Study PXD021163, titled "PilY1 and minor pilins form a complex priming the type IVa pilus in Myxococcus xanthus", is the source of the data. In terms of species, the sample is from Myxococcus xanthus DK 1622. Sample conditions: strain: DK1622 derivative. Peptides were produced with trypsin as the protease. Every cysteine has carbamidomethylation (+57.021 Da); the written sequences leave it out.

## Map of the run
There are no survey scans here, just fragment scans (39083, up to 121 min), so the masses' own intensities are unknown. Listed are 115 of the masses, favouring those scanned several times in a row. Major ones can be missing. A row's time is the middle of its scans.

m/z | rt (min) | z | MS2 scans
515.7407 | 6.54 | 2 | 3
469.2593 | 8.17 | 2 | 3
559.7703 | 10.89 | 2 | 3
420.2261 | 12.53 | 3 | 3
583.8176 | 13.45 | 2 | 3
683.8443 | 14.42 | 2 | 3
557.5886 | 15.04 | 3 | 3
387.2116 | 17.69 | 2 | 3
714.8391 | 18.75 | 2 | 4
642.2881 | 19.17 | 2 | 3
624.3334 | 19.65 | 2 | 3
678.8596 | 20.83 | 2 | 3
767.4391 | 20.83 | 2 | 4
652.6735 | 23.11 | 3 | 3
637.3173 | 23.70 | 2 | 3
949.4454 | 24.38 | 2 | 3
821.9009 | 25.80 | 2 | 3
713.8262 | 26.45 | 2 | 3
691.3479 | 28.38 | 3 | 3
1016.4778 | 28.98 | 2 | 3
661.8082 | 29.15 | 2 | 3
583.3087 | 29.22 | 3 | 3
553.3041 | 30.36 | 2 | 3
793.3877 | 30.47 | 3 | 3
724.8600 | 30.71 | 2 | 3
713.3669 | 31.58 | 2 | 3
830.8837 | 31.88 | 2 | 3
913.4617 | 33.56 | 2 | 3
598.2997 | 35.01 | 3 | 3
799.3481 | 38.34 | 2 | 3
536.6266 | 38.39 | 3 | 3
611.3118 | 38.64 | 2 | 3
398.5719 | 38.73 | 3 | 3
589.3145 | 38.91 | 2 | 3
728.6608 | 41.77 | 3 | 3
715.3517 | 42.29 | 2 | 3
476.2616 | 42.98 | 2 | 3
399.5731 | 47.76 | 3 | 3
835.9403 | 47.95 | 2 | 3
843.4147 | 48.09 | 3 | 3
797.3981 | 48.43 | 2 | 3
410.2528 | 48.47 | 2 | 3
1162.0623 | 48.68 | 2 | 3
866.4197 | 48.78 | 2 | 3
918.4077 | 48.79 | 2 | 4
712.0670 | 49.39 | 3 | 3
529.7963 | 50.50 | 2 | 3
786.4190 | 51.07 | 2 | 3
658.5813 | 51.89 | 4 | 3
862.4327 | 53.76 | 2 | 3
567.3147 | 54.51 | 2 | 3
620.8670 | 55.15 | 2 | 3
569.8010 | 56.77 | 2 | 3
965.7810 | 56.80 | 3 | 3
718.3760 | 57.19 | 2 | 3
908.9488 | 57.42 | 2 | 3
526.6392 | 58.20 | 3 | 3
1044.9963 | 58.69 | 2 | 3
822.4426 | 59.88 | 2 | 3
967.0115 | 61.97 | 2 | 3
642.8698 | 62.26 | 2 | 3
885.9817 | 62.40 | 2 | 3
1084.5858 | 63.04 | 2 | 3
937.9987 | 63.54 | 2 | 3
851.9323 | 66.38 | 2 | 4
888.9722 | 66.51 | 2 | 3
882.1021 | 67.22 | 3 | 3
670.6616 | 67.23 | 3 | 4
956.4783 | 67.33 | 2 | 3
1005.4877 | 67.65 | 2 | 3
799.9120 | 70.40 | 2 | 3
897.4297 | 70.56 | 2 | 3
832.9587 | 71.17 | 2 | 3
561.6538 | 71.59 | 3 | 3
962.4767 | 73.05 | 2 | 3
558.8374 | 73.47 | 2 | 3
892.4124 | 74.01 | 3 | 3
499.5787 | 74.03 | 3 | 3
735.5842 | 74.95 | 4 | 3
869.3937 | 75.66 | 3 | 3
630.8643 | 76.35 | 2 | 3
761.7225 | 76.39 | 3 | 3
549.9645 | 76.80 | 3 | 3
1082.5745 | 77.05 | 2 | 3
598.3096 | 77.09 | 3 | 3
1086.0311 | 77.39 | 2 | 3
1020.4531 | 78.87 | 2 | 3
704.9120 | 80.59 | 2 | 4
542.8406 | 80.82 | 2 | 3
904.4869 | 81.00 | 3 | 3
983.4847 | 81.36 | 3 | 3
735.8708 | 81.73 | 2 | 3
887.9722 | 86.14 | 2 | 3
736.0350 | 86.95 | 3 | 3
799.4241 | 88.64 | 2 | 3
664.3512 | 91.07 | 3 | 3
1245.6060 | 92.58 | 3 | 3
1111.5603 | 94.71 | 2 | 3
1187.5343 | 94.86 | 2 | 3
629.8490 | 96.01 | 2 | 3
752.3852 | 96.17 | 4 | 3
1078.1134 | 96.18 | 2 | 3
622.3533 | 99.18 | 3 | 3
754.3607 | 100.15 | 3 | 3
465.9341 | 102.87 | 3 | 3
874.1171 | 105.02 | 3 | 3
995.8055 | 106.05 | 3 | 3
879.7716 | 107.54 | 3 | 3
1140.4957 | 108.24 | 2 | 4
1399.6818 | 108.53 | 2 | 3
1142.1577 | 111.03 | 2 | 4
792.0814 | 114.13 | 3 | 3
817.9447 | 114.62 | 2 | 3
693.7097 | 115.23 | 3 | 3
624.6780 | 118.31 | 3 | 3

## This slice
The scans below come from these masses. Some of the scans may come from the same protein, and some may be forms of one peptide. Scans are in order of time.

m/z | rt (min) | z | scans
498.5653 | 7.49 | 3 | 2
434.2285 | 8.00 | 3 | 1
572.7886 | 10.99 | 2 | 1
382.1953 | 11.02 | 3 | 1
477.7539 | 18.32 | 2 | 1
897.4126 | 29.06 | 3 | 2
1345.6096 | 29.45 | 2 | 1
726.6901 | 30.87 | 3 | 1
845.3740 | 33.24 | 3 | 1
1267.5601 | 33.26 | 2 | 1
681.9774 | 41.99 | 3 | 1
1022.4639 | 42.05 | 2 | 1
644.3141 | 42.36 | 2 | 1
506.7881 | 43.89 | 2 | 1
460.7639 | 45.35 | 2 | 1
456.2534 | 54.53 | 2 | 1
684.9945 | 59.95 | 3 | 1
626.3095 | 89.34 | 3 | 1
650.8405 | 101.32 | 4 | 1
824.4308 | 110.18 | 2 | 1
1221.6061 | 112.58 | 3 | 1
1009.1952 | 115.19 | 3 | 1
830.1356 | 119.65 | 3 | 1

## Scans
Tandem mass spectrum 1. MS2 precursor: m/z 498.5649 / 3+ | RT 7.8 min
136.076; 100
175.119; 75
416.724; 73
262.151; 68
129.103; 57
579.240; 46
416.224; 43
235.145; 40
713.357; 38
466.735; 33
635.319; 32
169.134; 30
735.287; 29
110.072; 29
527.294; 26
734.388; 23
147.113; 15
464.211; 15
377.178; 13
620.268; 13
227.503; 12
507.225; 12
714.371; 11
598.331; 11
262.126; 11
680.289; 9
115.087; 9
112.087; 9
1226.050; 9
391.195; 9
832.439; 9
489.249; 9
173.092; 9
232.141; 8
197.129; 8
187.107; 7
Assignment: KNRHDENCAHGR (60%); alternatively another sequence or form (40%)
From: Transcriptional initiation protein Tat (BHS09_05180, A0AAE6KQP6), if the peptide is right
What each peak is: [(110.07, "imm. H"), (112.09, "imm. R-NH3"), (175.12, "y1"), (232.14, "y2")]

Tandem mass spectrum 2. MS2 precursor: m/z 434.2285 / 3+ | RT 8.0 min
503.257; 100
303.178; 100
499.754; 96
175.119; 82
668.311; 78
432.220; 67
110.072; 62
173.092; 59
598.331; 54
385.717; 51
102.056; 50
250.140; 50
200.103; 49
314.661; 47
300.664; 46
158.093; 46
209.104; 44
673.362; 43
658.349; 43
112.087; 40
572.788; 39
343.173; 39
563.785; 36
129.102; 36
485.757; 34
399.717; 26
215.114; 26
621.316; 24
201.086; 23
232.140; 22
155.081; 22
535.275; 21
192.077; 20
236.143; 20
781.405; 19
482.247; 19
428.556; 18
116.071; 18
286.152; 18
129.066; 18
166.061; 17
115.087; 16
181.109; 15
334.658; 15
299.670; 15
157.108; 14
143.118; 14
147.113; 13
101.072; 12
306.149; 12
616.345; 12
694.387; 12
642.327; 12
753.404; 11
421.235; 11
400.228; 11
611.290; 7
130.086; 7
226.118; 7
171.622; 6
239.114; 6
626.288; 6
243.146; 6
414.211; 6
Assignment: RRGEEGLAEAGR (99%)
From: Uncharacterized protein (MXAN_6023, Q1CZL5)
What each peak is: [(101.07, "int AG-CO"), (102.06, "imm. E"), (112.09, "imm. R-NH3"), (129.07, "int AG"), (157.11, "b2 2+"), (158.09, "y1-NH3"), (173.09, "int AE-CO"), (175.12, "y1"), (201.09, "int AE"), (215.11, "y2-NH3"), (232.14, "y2"), (250.14, "b4 2+"), (286.15, "y3-NH3"), (299.67, "y6-H2O 2+"), (303.18, "y3"), (306.15, "b5-NH3 2+"), (314.66, "b5 2+"), (334.66, "b6-NH3 2+"), (343.17, "b6 2+"), (399.72, "b7 2+"), (414.21, "y4-H2O"), (428.56, "p-NH3 3+"), (432.22, "y4"), (482.25, "b4-NH3"), (499.75, "b9 2+"), (503.26, "y5"), (535.28, "b10 2+"), (563.79, "b11 2+"), (572.79, "y11 2+"), (598.33, "y6-H2O"), (611.29, "b5-NH3"), (616.35, "y6"), (668.31, "b6-NH3"), (673.36, "y7")]

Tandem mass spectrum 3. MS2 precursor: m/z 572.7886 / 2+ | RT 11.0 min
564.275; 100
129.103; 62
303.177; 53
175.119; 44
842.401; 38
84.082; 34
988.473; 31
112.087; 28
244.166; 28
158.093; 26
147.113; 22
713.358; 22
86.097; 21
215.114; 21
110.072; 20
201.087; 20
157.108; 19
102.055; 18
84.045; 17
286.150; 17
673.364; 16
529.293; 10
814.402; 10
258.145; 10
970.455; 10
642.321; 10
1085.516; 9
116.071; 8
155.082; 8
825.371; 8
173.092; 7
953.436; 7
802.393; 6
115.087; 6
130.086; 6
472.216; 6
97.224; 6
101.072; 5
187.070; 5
Compared with scan 2, this peptide measures about 156.10 Da lighter. Shared peaks include scan 2's y1, y3 and y7.
Assignment: RGEEGLAEAGR (99%)
From: Uncharacterized protein (MXAN_6023, Q1CZL5)
What each peak is: [(84.05, "imm. E-H2O"), (86.10, "imm. L/I"), (102.06, "imm. E"), (112.09, "imm. R-NH3"), (157.11, "y1-H2O"), (158.09, "y1-NH3"), (173.09, "int AE-CO"), (175.12, "y1"), (187.07, "int GE"), (201.09, "int AE"), (215.11, "y2-NH3"), (286.15, "y3-NH3"), (303.18, "y3"), (472.22, "b4"), (564.28, "p-NH3 2+"), (642.32, "b6"), (673.36, "y7"), (713.36, "b7"), (814.40, "a8"), (825.37, "b8-NH3"), (842.40, "b8"), (953.44, "b10-NH3"), (970.46, "b10"), (988.47, "y10")]

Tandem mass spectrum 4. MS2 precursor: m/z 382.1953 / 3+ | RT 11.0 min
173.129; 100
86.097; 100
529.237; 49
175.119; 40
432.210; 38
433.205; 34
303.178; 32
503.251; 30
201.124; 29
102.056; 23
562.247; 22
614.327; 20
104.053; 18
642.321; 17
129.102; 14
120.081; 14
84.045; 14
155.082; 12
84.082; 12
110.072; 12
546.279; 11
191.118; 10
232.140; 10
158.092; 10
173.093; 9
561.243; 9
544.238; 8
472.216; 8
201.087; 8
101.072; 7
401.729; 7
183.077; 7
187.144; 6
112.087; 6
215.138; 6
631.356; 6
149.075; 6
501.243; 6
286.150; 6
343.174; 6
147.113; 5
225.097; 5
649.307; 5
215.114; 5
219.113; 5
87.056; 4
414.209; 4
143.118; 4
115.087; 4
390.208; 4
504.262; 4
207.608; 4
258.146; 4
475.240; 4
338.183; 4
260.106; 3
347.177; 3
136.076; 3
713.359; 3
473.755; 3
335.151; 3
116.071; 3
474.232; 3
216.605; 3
The same neutral mass as scan 3, in a different charge state and at about the same time. Shared peaks include scan 3's b4, b6, b7, y1 and y3.
Assignment: RGEEGLAEAGR (99%)
From: Uncharacterized protein (MXAN_6023, Q1CZL5)
What each peak is: [(84.05, "imm. E-H2O"), (86.10, "imm. L/I"), (102.06, "imm. E"), (112.09, "imm. R-NH3"), (158.09, "y1-NH3"), (175.12, "y1"), (207.61, "y4-H2O 2+"), (215.11, "y2-NH3"), (232.14, "y2"), (286.15, "y3-NH3"), (303.18, "y3"), (343.17, "b3"), (414.21, "y4-H2O"), (472.22, "b4"), (501.24, "a5"), (529.24, "b5"), (614.33, "a6"), (642.32, "b6"), (713.36, "b7")]

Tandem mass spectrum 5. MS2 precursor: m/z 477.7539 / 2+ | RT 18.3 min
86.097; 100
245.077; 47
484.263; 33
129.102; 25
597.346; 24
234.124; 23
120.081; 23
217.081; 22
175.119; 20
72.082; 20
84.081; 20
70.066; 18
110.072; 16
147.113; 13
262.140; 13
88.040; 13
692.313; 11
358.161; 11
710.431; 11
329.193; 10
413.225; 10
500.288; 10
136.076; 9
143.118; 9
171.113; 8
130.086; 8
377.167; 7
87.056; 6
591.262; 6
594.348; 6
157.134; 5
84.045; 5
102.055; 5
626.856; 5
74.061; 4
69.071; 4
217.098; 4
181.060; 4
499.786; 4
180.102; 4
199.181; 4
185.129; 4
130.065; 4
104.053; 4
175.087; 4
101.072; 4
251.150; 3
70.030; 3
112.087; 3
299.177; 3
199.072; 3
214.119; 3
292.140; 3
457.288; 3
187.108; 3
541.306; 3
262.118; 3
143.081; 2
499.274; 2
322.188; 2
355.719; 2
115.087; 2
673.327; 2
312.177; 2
Assignment: DELLATHR (99%)
From: histidine kinase (MXAN_3812, Q1D5S9)
What each peak is: [(74.06, "imm. T"), (84.05, "imm. E-H2O"), (86.10, "imm. L/I"), (88.04, "a1"), (102.06, "imm. E"), (110.07, "imm. H"), (112.09, "imm. R-NH3"), (157.13, "int LA-CO"), (175.12, "y1"), (185.13, "int LA"), (217.08, "a2"), (234.12, "y4-NH3 2+"), (245.08, "b2"), (299.18, "y5 2+"), (312.18, "y2"), (355.72, "y6 2+"), (358.16, "b3"), (413.23, "y3"), (484.26, "y4"), (597.35, "y5"), (710.43, "y6")]

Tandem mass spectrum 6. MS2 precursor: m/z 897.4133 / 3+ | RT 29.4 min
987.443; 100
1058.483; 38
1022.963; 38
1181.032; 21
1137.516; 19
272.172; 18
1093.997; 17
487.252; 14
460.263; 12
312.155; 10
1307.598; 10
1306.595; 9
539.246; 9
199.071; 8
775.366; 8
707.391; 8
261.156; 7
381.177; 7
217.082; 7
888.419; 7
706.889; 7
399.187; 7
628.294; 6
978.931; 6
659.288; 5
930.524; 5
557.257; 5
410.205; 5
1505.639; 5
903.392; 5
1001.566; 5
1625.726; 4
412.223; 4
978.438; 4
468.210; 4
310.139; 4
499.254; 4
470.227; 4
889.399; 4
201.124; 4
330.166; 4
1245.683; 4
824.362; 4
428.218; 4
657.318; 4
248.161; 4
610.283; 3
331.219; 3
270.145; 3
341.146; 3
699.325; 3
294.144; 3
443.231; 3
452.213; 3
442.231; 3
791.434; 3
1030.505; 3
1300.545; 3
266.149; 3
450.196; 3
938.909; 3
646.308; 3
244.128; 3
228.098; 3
Assignment: ESLSSAAAPASATSAAPSEGGDEADERR (99%)
From: MaoC domain protein (MXAN_4672, Q1D3D5)
What each peak is: [(199.07, "b2-H2O"), (201.12, "int SL"), (217.08, "b2"), (312.16, "b3-H2O"), (330.17, "b3"), (331.22, "y2"), (399.19, "b4-H2O"), (443.23, "y3-NH3"), (460.26, "y3"), (557.26, "b6-H2O"), (628.29, "b7-H2O"), (646.31, "b7"), (659.29, "y12 2+"), (699.33, "b8-H2O"), (775.37, "y6"), (824.36, "y16 2+"), (903.39, "y18 2+"), (938.91, "y19 2+"), (978.44, "y20-H2O 2+"), (978.93, "y20-NH3 2+"), (987.44, "y20 2+"), (1022.96, "y21 2+"), (1058.48, "y22 2+"), (1094.00, "y23 2+"), (1137.52, "y24 2+"), (1181.03, "y25 2+"), (1300.55, "y12-NH3")]

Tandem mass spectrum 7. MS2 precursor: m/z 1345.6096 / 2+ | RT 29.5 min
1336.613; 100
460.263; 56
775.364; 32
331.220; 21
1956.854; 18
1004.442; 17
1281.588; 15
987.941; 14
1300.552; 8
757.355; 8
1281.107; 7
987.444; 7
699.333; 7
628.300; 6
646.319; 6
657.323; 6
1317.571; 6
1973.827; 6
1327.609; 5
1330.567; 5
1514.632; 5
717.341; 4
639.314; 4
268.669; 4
The same neutral mass as scan 6, in a different charge state and at about the same time. The peaks in common include that scan's y2, y3, y6 and y20 2+.
Assignment: ESLSSAAAPASATSAAPSEGGDEADERR (90%)
From: MaoC domain protein (MXAN_4672, Q1D3D5)
What each peak is: [(331.22, "y2"), (460.26, "y3"), (628.30, "b7-H2O"), (646.32, "y5"), (699.33, "b8-H2O"), (717.34, "b8"), (757.36, "y6-H2O"), (775.36, "y6"), (987.44, "y20 2+"), (987.94, "y20 2+ 13C"), (1004.44, "y9"), (1300.55, "y12-NH3"), (1317.57, "y12"), (1336.61, "p-H2O 2+"), (1956.85, "y20-NH3")]

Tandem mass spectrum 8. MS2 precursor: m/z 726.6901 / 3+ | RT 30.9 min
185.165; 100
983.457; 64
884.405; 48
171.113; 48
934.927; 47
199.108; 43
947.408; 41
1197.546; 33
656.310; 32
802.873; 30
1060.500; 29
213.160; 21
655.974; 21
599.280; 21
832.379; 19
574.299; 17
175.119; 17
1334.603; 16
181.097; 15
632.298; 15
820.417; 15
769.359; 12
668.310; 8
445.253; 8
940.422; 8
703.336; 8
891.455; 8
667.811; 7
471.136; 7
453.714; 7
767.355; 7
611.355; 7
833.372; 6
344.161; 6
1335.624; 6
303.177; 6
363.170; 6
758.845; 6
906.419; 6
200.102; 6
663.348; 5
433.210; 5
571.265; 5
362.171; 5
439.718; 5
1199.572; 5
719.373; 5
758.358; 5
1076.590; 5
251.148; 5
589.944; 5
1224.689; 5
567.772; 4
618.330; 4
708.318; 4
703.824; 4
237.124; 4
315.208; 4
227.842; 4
Assignment: LVPTYAQAHHIDEEEAAQR (99%)
From: Uncharacterized protein (MXAN_6023, Q1CZL5)
What each peak is: [(171.11, "int PT-CO"), (175.12, "y1"), (181.10, "int PT-H2O"), (185.17, "a2"), (199.11, "int PT"), (200.10, "int AQ"), (213.16, "b2"), (251.15, "int HI"), (303.18, "y2"), (344.16, "int PTY-H2O"), (362.17, "int PTY"), (433.21, "int PTYA"), (445.25, "y4"), (574.30, "y5"), (599.28, "y10 2+"), (655.97, "y17 3+"), (656.31, "y17 3+ 13C"), (667.81, "y11 2+"), (668.31, "y11 2+ 13C"), (703.34, "y6"), (758.36, "y13-H2O 2+"), (758.85, "y13-NH3 2+"), (767.36, "y13 2+"), (832.38, "y7"), (884.41, "y15 2+"), (934.93, "y16 2+"), (947.41, "y8"), (983.46, "y17 2+"), (1060.50, "y9"), (1197.55, "y10"), (1334.60, "y11")]

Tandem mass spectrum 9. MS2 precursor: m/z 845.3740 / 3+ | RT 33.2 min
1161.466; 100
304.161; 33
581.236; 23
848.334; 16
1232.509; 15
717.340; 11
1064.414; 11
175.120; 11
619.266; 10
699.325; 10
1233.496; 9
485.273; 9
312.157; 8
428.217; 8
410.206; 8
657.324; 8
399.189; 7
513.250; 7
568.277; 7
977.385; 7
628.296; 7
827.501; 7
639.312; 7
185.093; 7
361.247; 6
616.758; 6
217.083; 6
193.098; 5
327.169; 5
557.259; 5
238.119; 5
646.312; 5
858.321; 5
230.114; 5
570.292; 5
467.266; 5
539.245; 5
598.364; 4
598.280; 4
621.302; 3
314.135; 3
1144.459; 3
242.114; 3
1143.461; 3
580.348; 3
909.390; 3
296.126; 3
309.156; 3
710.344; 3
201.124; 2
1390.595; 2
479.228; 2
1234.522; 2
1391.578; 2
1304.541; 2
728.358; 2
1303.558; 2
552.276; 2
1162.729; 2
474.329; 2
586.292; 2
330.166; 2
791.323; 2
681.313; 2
Against scan 7, this peptide measures about 156.10 Da lighter. Shared peaks include that scan's b8. Moved by the same mass: scan 7's y2 to 175.12 (y1 here), y3 to 304.16 (y2 here), y6 to 619.27 (y5 here), y9 to 848.33 (y8 here), y12 to 1161.47 (y11 here).
Assignment: ESLSSAAAPASATSAAPSEGGDEADER (99%)
From: MaoC domain protein (MXAN_4672, Q1D3D5)
What each peak is: [(175.12, "y1"), (185.09, "int PS"), (201.12, "int SL"), (217.08, "b2"), (230.11, "int SAA"), (296.13, "int PSE-H2O"), (304.16, "y2"), (312.16, "b3-H2O"), (314.14, "int PSE"), (327.17, "int APAS"), (330.17, "b3"), (399.19, "b4-H2O"), (428.22, "int PASAT"), (557.26, "b6-H2O"), (581.24, "y11 2+"), (616.76, "y12 2+"), (619.27, "y5"), (628.30, "b7-H2O"), (646.31, "b7"), (699.33, "b8-H2O"), (717.34, "b8"), (791.32, "y7"), (848.33, "y8"), (909.39, "y19 2+"), (977.39, "y9"), (1064.41, "y10"), (1143.46, "y11-H2O"), (1144.46, "y11-NH3"), (1161.47, "y11"), (1232.51, "y12"), (1303.56, "y13"), (1390.60, "y14")]

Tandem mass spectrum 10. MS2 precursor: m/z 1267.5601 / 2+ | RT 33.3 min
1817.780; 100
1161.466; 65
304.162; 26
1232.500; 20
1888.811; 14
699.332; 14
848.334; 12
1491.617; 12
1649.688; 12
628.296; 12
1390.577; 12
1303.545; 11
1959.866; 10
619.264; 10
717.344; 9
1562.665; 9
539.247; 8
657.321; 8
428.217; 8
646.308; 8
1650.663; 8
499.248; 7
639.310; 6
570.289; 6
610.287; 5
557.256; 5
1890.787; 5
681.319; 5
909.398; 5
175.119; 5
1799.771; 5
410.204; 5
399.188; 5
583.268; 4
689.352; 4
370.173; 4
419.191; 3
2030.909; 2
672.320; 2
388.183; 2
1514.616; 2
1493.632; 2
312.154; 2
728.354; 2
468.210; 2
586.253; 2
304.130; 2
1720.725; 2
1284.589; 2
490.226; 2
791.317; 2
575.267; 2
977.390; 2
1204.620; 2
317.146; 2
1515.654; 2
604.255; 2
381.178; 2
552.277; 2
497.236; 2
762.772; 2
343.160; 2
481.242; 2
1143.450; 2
Same neutral mass as scan 9, at another charge and at about the same time. Recurring here: that scan's y7, y8, y9, y11, y12, y13, y14 and y19 2+.
Assignment: ESLSSAAAPASATSAAPSEGGDEADER (99%)
From: MaoC domain protein (MXAN_4672, Q1D3D5)
What each peak is: [(175.12, "y1"), (304.16, "y2"), (312.15, "b3-H2O"), (317.15, "int SSAA"), (399.19, "b4-H2O"), (419.19, "y3"), (428.22, "int PASAT"), (490.23, "y4"), (557.26, "b6-H2O"), (575.27, "b6"), (619.26, "y5"), (628.30, "b7-H2O"), (646.31, "b7"), (699.33, "b8-H2O"), (717.34, "b8"), (791.32, "y7"), (848.33, "y8"), (909.40, "y19 2+"), (977.39, "y9"), (1143.45, "y11-H2O"), (1161.47, "y11"), (1232.50, "y12"), (1284.59, "b15-H2O"), (1303.55, "y13"), (1390.58, "y14"), (1491.62, "y15"), (1562.67, "y16"), (1649.69, "y17"), (1720.73, "y18"), (1799.77, "y19-H2O"), (1817.78, "y19"), (1888.81, "y20"), (1959.87, "y21"), (2030.91, "y22")]

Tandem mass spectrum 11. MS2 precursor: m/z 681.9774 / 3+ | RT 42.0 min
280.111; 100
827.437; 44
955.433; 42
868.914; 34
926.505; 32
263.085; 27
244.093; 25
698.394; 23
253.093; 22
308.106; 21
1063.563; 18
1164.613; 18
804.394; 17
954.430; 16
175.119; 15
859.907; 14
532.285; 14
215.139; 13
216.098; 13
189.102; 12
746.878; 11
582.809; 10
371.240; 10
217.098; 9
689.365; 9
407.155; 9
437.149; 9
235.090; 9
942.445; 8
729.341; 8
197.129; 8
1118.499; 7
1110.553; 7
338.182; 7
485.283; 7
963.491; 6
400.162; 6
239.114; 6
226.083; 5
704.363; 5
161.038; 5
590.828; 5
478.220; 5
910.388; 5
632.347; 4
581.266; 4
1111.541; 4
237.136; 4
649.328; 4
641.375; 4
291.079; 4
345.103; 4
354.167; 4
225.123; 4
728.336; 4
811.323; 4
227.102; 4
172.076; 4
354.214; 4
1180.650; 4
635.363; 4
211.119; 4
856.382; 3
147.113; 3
Assignment: CFEDDNVTHVEGGVNPVR (99%)
From: Ribosome-binding ATPase YchF (ychF, Q1DF97)
What each peak is: [(175.12, "y1"), (197.13, "int PV"), (211.12, "int TH-CO"), (237.14, "int HV"), (239.11, "int TH"), (280.11, "a2"), (308.11, "b2"), (345.10, "int DDN"), (354.21, "y3-NH3"), (371.24, "y3"), (437.15, "b3"), (485.28, "y4"), (532.29, "y10 2+"), (582.81, "y11 2+"), (632.35, "y12 2+"), (641.38, "y6"), (689.37, "y13 2+"), (698.39, "y7"), (746.88, "y14 2+"), (804.39, "y15 2+"), (827.44, "y8"), (859.91, "y16-H2O 2+"), (868.91, "y16 2+"), (926.51, "y9"), (942.45, "y17 2+"), (1063.56, "y10"), (1164.61, "y11")]
Probably mixed in: NEYPEFGGEYR, charge 2, m/z 680.79; its peaks: b2 244.09, y2 338.18, b3 407.16, y5 581.27, y6 728.34, y8 954.43

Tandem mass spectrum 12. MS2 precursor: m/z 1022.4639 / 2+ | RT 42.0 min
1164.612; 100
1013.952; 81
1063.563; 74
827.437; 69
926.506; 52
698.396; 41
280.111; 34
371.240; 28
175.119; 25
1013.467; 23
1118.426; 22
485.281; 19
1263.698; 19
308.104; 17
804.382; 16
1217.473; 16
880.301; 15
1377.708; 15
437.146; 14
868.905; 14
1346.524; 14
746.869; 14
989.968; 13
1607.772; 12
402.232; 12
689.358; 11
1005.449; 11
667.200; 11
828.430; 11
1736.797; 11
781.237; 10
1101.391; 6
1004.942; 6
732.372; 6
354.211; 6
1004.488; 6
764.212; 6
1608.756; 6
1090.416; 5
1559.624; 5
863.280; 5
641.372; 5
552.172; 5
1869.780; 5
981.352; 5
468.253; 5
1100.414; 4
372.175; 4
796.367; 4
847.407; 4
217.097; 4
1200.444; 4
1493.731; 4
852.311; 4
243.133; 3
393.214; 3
Same neutral mass as scan 11, in a different charge state and at about the same time. The peaks in common include that scan's y8, y9, y10, y11, y13 2+, y14 2+, y15 2+ and y16 2+.
Assignment: CFEDDNVTHVEGGVNPVR (99%)
From: Ribosome-binding ATPase YchF (ychF, Q1DF97)
What each peak is: [(175.12, "y1"), (280.11, "a2"), (308.10, "b2"), (354.21, "y3-NH3"), (371.24, "y3"), (437.15, "b3"), (468.25, "y4-NH3"), (485.28, "y4"), (552.17, "b4"), (641.37, "y6"), (667.20, "b5"), (689.36, "y13 2+"), (698.40, "y7"), (746.87, "y14 2+"), (764.21, "b6-NH3"), (781.24, "b6"), (804.38, "y15 2+"), (827.44, "y8"), (852.31, "a7"), (863.28, "b7-NH3"), (868.91, "y16 2+"), (880.30, "b7"), (926.51, "y9"), (981.35, "b8"), (1013.47, "p-H2O 2+"), (1013.95, "p-NH3 2+"), (1063.56, "y10"), (1090.42, "a9"), (1100.41, "b9-H2O"), (1101.39, "b9-NH3"), (1118.43, "b9"), (1164.61, "y11"), (1200.44, "b10-NH3"), (1217.47, "b10"), (1263.70, "y12"), (1346.52, "b11"), (1377.71, "y13"), (1559.62, "b14"), (1607.77, "y15"), (1736.80, "y16"), (1869.78, "b17")]

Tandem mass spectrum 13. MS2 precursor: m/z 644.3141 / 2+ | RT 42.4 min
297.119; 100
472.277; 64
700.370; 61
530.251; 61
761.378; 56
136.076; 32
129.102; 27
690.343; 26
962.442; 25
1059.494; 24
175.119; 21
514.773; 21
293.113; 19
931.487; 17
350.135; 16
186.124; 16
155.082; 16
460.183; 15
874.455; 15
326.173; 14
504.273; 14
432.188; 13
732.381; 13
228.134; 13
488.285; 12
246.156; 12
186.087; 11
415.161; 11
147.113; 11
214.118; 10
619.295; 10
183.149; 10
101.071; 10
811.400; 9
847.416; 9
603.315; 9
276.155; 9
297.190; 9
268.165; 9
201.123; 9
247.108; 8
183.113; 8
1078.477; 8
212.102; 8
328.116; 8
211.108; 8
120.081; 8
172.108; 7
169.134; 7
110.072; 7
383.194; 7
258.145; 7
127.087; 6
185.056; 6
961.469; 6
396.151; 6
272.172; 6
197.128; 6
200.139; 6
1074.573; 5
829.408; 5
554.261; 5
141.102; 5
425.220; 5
Assignment: DSGPGLASDLEAR (99%)
From: histidine kinase (MXAN_3812, Q1D5S9)
What each peak is: [(175.12, "y1"), (185.06, "b2-H2O"), (246.16, "y2"), (396.15, "b5-H2O"), (488.29, "y4"), (514.77, "y10 2+"), (603.32, "y5"), (690.34, "y6"), (761.38, "y7"), (931.49, "y9")]

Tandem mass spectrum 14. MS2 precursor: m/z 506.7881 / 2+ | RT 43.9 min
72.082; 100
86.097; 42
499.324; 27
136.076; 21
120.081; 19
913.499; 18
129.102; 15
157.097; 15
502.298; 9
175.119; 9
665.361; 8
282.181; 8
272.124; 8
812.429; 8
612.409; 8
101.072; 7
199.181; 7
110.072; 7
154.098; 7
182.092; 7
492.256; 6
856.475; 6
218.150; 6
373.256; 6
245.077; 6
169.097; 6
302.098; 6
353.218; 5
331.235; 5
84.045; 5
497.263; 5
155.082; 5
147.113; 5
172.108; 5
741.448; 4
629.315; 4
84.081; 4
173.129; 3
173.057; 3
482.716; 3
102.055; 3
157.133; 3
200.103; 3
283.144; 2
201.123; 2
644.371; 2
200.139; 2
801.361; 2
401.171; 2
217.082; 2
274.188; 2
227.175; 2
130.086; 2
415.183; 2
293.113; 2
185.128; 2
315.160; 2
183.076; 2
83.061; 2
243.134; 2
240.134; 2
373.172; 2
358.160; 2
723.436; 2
Assignment: VGDELPALAK (99%)
From: MaoC domain protein (MXAN_4672, Q1D3D5)
What each peak is: [(72.08, "imm. V"), (84.05, "imm. E-H2O"), (84.08, "imm. K-NH3"), (86.10, "imm. L/I"), (102.06, "imm. E"), (129.10, "a2"), (130.09, "y1-NH3"), (147.11, "y1"), (157.10, "b2"), (157.13, "int AL-CO"), (169.10, "int PA"), (173.06, "int GD"), (185.13, "int AL"), (200.14, "y2-H2O"), (201.12, "y2-NH3"), (217.08, "int DE-CO"), (218.15, "y2"), (243.13, "int EL"), (245.08, "int DE"), (272.12, "b3"), (282.18, "int LPA"), (302.10, "int GDE"), (331.24, "y3"), (353.22, "int PALA"), (358.16, "int DEL"), (373.17, "a4"), (401.17, "b4"), (415.18, "int GDEL"), (499.32, "y5"), (612.41, "y6"), (723.44, "y7-H2O"), (741.45, "y7"), (856.48, "y8"), (913.50, "y9")]

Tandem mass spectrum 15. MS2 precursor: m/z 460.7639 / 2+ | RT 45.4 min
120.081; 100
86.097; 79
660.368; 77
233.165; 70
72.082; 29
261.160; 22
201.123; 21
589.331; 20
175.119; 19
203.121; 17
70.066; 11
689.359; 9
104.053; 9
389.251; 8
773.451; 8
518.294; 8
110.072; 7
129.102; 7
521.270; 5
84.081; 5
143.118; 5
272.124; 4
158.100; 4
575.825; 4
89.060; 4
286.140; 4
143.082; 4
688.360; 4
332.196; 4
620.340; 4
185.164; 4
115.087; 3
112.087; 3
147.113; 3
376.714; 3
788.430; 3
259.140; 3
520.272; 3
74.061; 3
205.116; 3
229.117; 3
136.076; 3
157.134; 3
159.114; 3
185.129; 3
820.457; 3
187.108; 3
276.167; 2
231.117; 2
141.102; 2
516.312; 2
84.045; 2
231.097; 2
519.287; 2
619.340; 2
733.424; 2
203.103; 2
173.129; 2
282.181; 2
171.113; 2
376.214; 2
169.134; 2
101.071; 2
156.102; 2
Assignment: FLAAELTR (99%)
From: Uncharacterized protein (MXAN_6023, Q1CZL5)
What each peak is: [(74.06, "imm. T"), (84.05, "imm. E-H2O"), (86.10, "imm. L/I"), (112.09, "imm. R-NH3"), (115.09, "int AA-CO"), (120.08, "imm. F"), (143.08, "int AA"), (157.13, "int LA-CO"), (175.12, "y1"), (185.13, "int LA"), (233.17, "a2"), (259.14, "y2-NH3"), (261.16, "b2"), (272.12, "int AAE"), (276.17, "y2"), (332.20, "b3"), (389.25, "y3"), (518.29, "y4"), (589.33, "y5"), (660.37, "y6"), (773.45, "y7")]

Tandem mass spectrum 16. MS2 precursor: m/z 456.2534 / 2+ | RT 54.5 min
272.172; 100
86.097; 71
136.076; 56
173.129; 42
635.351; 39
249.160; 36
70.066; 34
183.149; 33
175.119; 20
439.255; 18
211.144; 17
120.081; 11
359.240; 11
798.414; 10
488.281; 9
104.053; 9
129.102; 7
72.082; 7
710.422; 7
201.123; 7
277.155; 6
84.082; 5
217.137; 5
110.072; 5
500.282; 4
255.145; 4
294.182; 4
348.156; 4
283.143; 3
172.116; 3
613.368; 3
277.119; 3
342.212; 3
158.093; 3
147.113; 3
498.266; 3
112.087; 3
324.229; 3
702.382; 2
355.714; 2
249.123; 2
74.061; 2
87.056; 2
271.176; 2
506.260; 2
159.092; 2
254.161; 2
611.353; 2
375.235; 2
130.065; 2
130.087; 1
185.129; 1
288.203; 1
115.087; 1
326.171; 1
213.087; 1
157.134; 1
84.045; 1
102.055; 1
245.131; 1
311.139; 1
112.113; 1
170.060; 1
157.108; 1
Assignment: LYFEAIR (99%)
From: MaoC domain protein (MXAN_4672, Q1D3D5)
What each peak is: [(84.05, "imm. E-H2O"), (86.10, "imm. L/I"), (102.06, "imm. E"), (112.09, "imm. R-NH3"), (120.08, "imm. F"), (136.08, "imm. Y"), (157.11, "y1-H2O"), (157.13, "int AI-CO"), (158.09, "y1-NH3"), (175.12, "y1"), (185.13, "int AI"), (249.12, "int FE-CO"), (249.16, "a2"), (271.18, "y2-NH3"), (277.12, "int FE"), (277.16, "b2"), (283.14, "int YF-CO"), (288.20, "y2"), (311.14, "int YF"), (342.21, "y3-NH3"), (348.16, "int FEA"), (359.24, "y3"), (488.28, "y4"), (635.35, "y5"), (798.41, "y6")]

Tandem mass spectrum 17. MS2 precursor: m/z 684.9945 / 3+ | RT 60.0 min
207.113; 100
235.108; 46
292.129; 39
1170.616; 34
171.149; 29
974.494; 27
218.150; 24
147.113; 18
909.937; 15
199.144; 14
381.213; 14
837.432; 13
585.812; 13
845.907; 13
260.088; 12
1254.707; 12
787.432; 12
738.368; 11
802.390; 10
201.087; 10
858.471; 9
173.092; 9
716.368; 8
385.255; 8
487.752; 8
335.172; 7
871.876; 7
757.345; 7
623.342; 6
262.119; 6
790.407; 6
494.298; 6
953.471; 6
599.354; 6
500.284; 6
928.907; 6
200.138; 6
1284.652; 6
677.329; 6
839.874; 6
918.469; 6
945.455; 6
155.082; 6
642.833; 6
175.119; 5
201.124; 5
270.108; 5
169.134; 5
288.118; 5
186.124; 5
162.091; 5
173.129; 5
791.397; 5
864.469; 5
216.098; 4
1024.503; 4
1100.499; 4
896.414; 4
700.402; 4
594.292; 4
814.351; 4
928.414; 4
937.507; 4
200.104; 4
Assignment: YAGASGDFNPVHVDELYAK (99%)
From: MaoC domain protein (MXAN_4672, Q1D3D5)
What each peak is: [(147.11, "y1"), (200.10, "int AGA"), (200.14, "y2-H2O"), (201.12, "y2-NH3"), (207.11, "a2"), (216.10, "int GAS"), (218.15, "y2"), (235.11, "b2"), (260.09, "int SGD"), (262.12, "int FN"), (292.13, "b3"), (381.21, "y3"), (487.75, "y8 2+"), (494.30, "y4"), (585.81, "y10 2+"), (623.34, "y5"), (642.83, "y11 2+"), (677.33, "int PVHVDE"), (716.37, "y12 2+"), (738.37, "y6"), (802.39, "y14 2+"), (837.43, "y7"), (845.91, "y15 2+"), (909.94, "y17 2+"), (945.46, "y18 2+"), (974.49, "y8"), (1170.62, "y10"), (1284.65, "y11")]

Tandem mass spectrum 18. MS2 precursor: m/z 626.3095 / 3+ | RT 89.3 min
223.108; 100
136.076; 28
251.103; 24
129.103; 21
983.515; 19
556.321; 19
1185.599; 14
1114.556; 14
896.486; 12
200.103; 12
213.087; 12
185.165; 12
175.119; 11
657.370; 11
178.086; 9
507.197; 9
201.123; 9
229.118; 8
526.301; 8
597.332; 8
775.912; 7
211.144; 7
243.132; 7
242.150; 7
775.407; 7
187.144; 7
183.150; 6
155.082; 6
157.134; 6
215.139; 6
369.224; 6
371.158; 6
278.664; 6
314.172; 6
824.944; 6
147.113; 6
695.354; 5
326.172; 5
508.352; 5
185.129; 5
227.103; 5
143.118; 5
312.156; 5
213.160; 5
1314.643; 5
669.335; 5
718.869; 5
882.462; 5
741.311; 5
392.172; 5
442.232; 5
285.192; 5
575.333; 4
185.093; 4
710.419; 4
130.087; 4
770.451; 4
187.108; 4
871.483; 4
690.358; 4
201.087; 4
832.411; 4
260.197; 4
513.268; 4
Assignment: SYAGALEAMSGEIAHELK (99%)
From: histidine kinase (MXAN_3812, Q1D5S9)
What each peak is: [(129.10, "y1-H2O"), (130.09, "y1-NH3"), (136.08, "imm. Y"), (147.11, "y1"), (157.13, "int AL-CO"), (185.13, "int AL"), (200.10, "int AGA"), (201.09, "int EA"), (215.14, "int LE-CO"), (223.11, "a2"), (242.15, "int GAL"), (243.13, "int LE"), (251.10, "b2"), (260.20, "y2"), (314.17, "int ALE"), (526.30, "y4"), (597.33, "y5"), (710.42, "y6"), (896.49, "y8"), (983.52, "y9"), (1114.56, "y10"), (1185.60, "y11"), (1314.64, "y12")]

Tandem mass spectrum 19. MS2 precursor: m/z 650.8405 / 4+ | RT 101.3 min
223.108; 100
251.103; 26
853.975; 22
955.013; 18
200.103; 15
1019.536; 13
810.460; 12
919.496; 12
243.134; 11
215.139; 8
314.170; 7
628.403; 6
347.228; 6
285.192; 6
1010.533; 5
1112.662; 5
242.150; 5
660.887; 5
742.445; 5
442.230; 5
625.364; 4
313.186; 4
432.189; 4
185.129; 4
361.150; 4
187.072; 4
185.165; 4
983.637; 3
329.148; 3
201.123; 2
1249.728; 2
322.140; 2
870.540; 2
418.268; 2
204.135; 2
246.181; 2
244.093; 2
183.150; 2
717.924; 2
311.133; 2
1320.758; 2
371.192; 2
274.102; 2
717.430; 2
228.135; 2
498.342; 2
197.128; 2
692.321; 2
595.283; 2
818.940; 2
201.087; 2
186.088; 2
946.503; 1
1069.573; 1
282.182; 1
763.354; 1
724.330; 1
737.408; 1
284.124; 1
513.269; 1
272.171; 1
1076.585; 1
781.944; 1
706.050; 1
Compared with scan 18, this peptide measures about 723.43 Da heavier. Recurring here: that scan's b2. Shifted by that mass: that scan's y1 to 870.54 (y8 here), y4 to 1249.73 (y11 here), y5 to 1320.76 (y12 here).
Assignment: SYAGALEAMSGEIAHELKNPLATVK (99%)
From: histidine kinase (MXAN_3812, Q1D5S9)
What each peak is: [(185.13, "int AL"), (187.07, "int GE"), (200.10, "int AGA"), (201.09, "int EA"), (201.12, "y4-NH3 2+"), (215.14, "int LE-CO"), (223.11, "a2"), (242.15, "int GAL"), (243.13, "int LE"), (246.18, "y2"), (251.10, "b2"), (274.10, "int SGE"), (282.18, "int PLA"), (313.19, "int AGAL"), (314.17, "int ALE"), (322.14, "b3"), (347.23, "y3"), (361.15, "b4-H2O"), (371.19, "int GALE"), (418.27, "y4"), (432.19, "b5-H2O"), (625.36, "y11 2+"), (628.40, "y6"), (660.89, "y12 2+"), (692.32, "b7"), (717.43, "y13 2+"), (742.45, "y7"), (763.35, "b8"), (781.94, "y14 2+"), (810.46, "y15 2+"), (853.98, "y16 2+"), (870.54, "y8"), (919.50, "y17 2+"), (946.50, "y18-NH3 2+"), (955.01, "y18 2+"), (1010.53, "y19-H2O 2+"), (1019.54, "y19 2+"), (1112.66, "y10"), (1249.73, "y11"), (1320.76, "y12")]

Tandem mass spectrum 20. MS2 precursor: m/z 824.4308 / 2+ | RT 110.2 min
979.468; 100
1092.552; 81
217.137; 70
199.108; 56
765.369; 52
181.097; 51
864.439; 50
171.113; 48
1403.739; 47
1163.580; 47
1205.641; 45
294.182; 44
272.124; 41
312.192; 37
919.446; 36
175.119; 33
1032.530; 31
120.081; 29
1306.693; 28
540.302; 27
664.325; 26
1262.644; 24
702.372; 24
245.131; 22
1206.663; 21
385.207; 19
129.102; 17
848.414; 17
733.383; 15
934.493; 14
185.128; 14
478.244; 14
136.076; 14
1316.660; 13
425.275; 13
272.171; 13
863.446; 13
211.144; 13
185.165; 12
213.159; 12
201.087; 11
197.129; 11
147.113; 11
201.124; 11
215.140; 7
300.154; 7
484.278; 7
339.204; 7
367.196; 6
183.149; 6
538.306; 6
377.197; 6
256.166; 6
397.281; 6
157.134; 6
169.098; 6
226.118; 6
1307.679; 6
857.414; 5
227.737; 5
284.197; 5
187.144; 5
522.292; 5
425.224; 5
Assignment: MLPTLLDVTWTAMR (99%)
From: Uncharacterized protein (MXAN_6023, Q1CZL5)
What each peak is: [(171.11, "int PT-CO"), (175.12, "y1"), (181.10, "int PT-H2O"), (183.15, "int LP-CO"), (187.14, "int TL-CO"), (197.13, "int TL-H2O"), (199.11, "int PT"), (201.12, "int VT"), (211.14, "int LP"), (215.14, "int TL"), (217.14, "a2"), (245.13, "b2"), (294.18, "int LPT-H2O"), (312.19, "int LPT"), (377.20, "y3"), (425.22, "b4-H2O"), (425.28, "int LPTL"), (478.24, "y4"), (538.31, "b5-H2O"), (540.30, "int PTLLD"), (664.33, "y5"), (702.37, "y12 2+"), (765.37, "y6"), (864.44, "y7"), (979.47, "y8"), (1092.55, "y9"), (1205.64, "y10"), (1306.69, "y11"), (1403.74, "y12")]

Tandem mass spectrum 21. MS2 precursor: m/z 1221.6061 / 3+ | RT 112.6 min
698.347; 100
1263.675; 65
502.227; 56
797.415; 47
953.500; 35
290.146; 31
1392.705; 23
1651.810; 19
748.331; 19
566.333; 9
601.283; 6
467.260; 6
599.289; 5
Assignment: STLFNALSAAGAQAANYPFCTIEPNVGVVPVPDDR via the M+1 peak (90%)
From: Ribosome-binding ATPase YchF (ychF, Q1DF97)
What each peak is: [(290.15, "y2"), (467.26, "int PNVGV"), (502.23, "y4"), (566.33, "int PNVGVV"), (698.35, "y6"), (748.33, "int PFCTIE"), (797.42, "y7"), (953.50, "y9"), (1263.68, "y12"), (1392.71, "y13"), (1651.81, "b17")]

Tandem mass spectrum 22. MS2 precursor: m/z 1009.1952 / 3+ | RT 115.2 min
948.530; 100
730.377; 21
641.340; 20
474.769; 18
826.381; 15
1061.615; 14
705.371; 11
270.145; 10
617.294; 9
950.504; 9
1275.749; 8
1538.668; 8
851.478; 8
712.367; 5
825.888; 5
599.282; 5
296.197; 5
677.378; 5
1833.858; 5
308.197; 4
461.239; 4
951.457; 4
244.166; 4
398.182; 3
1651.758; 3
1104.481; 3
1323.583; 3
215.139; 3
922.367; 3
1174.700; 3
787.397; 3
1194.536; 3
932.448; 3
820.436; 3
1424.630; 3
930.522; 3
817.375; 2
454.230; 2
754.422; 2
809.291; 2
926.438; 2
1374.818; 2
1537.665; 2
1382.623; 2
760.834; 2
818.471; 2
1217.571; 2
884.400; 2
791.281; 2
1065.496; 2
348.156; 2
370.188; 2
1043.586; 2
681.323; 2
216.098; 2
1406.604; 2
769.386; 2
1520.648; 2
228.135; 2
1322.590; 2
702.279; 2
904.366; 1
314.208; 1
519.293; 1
Assignment: no reliable match

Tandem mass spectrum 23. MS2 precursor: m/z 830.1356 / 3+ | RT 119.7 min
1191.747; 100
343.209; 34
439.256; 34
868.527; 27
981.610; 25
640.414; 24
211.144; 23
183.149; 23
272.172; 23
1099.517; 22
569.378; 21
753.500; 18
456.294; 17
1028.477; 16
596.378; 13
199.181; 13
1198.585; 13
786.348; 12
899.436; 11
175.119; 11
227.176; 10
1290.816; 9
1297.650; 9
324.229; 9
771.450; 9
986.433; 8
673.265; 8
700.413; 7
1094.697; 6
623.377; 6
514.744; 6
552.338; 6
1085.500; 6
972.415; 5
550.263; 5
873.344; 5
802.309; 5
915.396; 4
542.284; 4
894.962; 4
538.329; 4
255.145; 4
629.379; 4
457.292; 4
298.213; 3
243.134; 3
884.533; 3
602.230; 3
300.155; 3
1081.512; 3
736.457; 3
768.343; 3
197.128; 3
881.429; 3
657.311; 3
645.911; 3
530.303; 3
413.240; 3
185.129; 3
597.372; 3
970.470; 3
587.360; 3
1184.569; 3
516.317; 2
Assignment: not identified

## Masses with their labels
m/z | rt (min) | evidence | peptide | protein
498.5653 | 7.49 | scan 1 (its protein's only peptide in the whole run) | KNRHDENCAHGR (uncertain) | Transcriptional initiation protein Tat (A0AAE6KQP6), if the peptide is right (rests on one peptide)
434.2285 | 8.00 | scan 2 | RRGEEGLAEAGR | Uncharacterized protein (Q1CZL5)
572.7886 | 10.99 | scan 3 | RGEEGLAEAGR | Uncharacterized protein (Q1CZL5)
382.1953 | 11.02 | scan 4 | RGEEGLAEAGR | Uncharacterized protein (Q1CZL5)
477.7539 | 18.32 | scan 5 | DELLATHR | histidine kinase (Q1D5S9)
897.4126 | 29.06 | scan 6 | ESLSSAAAPASATSAAPSEGGDEADERR | MaoC domain protein (Q1D3D5)
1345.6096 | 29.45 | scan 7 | ESLSSAAAPASATSAAPSEGGDEADERR | MaoC domain protein (Q1D3D5)
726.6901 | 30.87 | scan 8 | LVPTYAQAHHIDEEEAAQR | Uncharacterized protein (Q1CZL5)
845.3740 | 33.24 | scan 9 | ESLSSAAAPASATSAAPSEGGDEADER | MaoC domain protein (Q1D3D5)
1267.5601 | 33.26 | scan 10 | ESLSSAAAPASATSAAPSEGGDEADER | MaoC domain protein (Q1D3D5)
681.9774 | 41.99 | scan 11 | CFEDDNVTHVEGGVNPVR | ychF
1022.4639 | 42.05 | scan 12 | CFEDDNVTHVEGGVNPVR | ychF
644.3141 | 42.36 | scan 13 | DSGPGLASDLEAR | histidine kinase (Q1D5S9)
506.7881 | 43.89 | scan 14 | VGDELPALAK | MaoC domain protein (Q1D3D5)
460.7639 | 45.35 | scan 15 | FLAAELTR | Uncharacterized protein (Q1CZL5)
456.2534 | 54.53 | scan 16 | LYFEAIR | MaoC domain protein (Q1D3D5)
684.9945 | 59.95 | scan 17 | YAGASGDFNPVHVDELYAK | MaoC domain protein (Q1D3D5)
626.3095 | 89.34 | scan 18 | SYAGALEAMSGEIAHELK | histidine kinase (Q1D5S9)
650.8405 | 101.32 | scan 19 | SYAGALEAMSGEIAHELKNPLATVK | histidine kinase (Q1D5S9)
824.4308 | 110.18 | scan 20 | MLPTLLDVTWTAMR | Uncharacterized protein (Q1CZL5)
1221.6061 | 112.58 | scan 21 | STLFNALSAAGAQAANYPFCTIEPNVGVVPVPDDR via the M+1 peak | ychF
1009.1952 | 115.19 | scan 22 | unknown | -
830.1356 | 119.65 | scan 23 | unknown | -

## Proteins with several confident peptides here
- Scans 2, 3, 4, 8, 15 and 20: 5 peptides of Uncharacterized protein (MXAN_6023, Q1CZL5). These scans cover residues 24-42, 51-64 and 129-148 of its 150 residues.
- Scans 5, 13, 18 and 19: 4 peptides of histidine kinase (MXAN_3812, Q1D5S9). These scans cover residues 210-242 and 373-385 of its 451 residues.
- Scans 6, 7, 9, 10, 14, 16 and 17: 5 peptides of MaoC domain protein (MXAN_4672, Q1D3D5). These scans cover residues 7-23, 34-52 and 165-192 of its 221 residues.
- Scans 11, 12 and 21: 2 peptides of Ribosome-binding ATPase YchF (ychF, Q1DF97). These scans cover residues 16-50 and 106-123 of its 369 residues.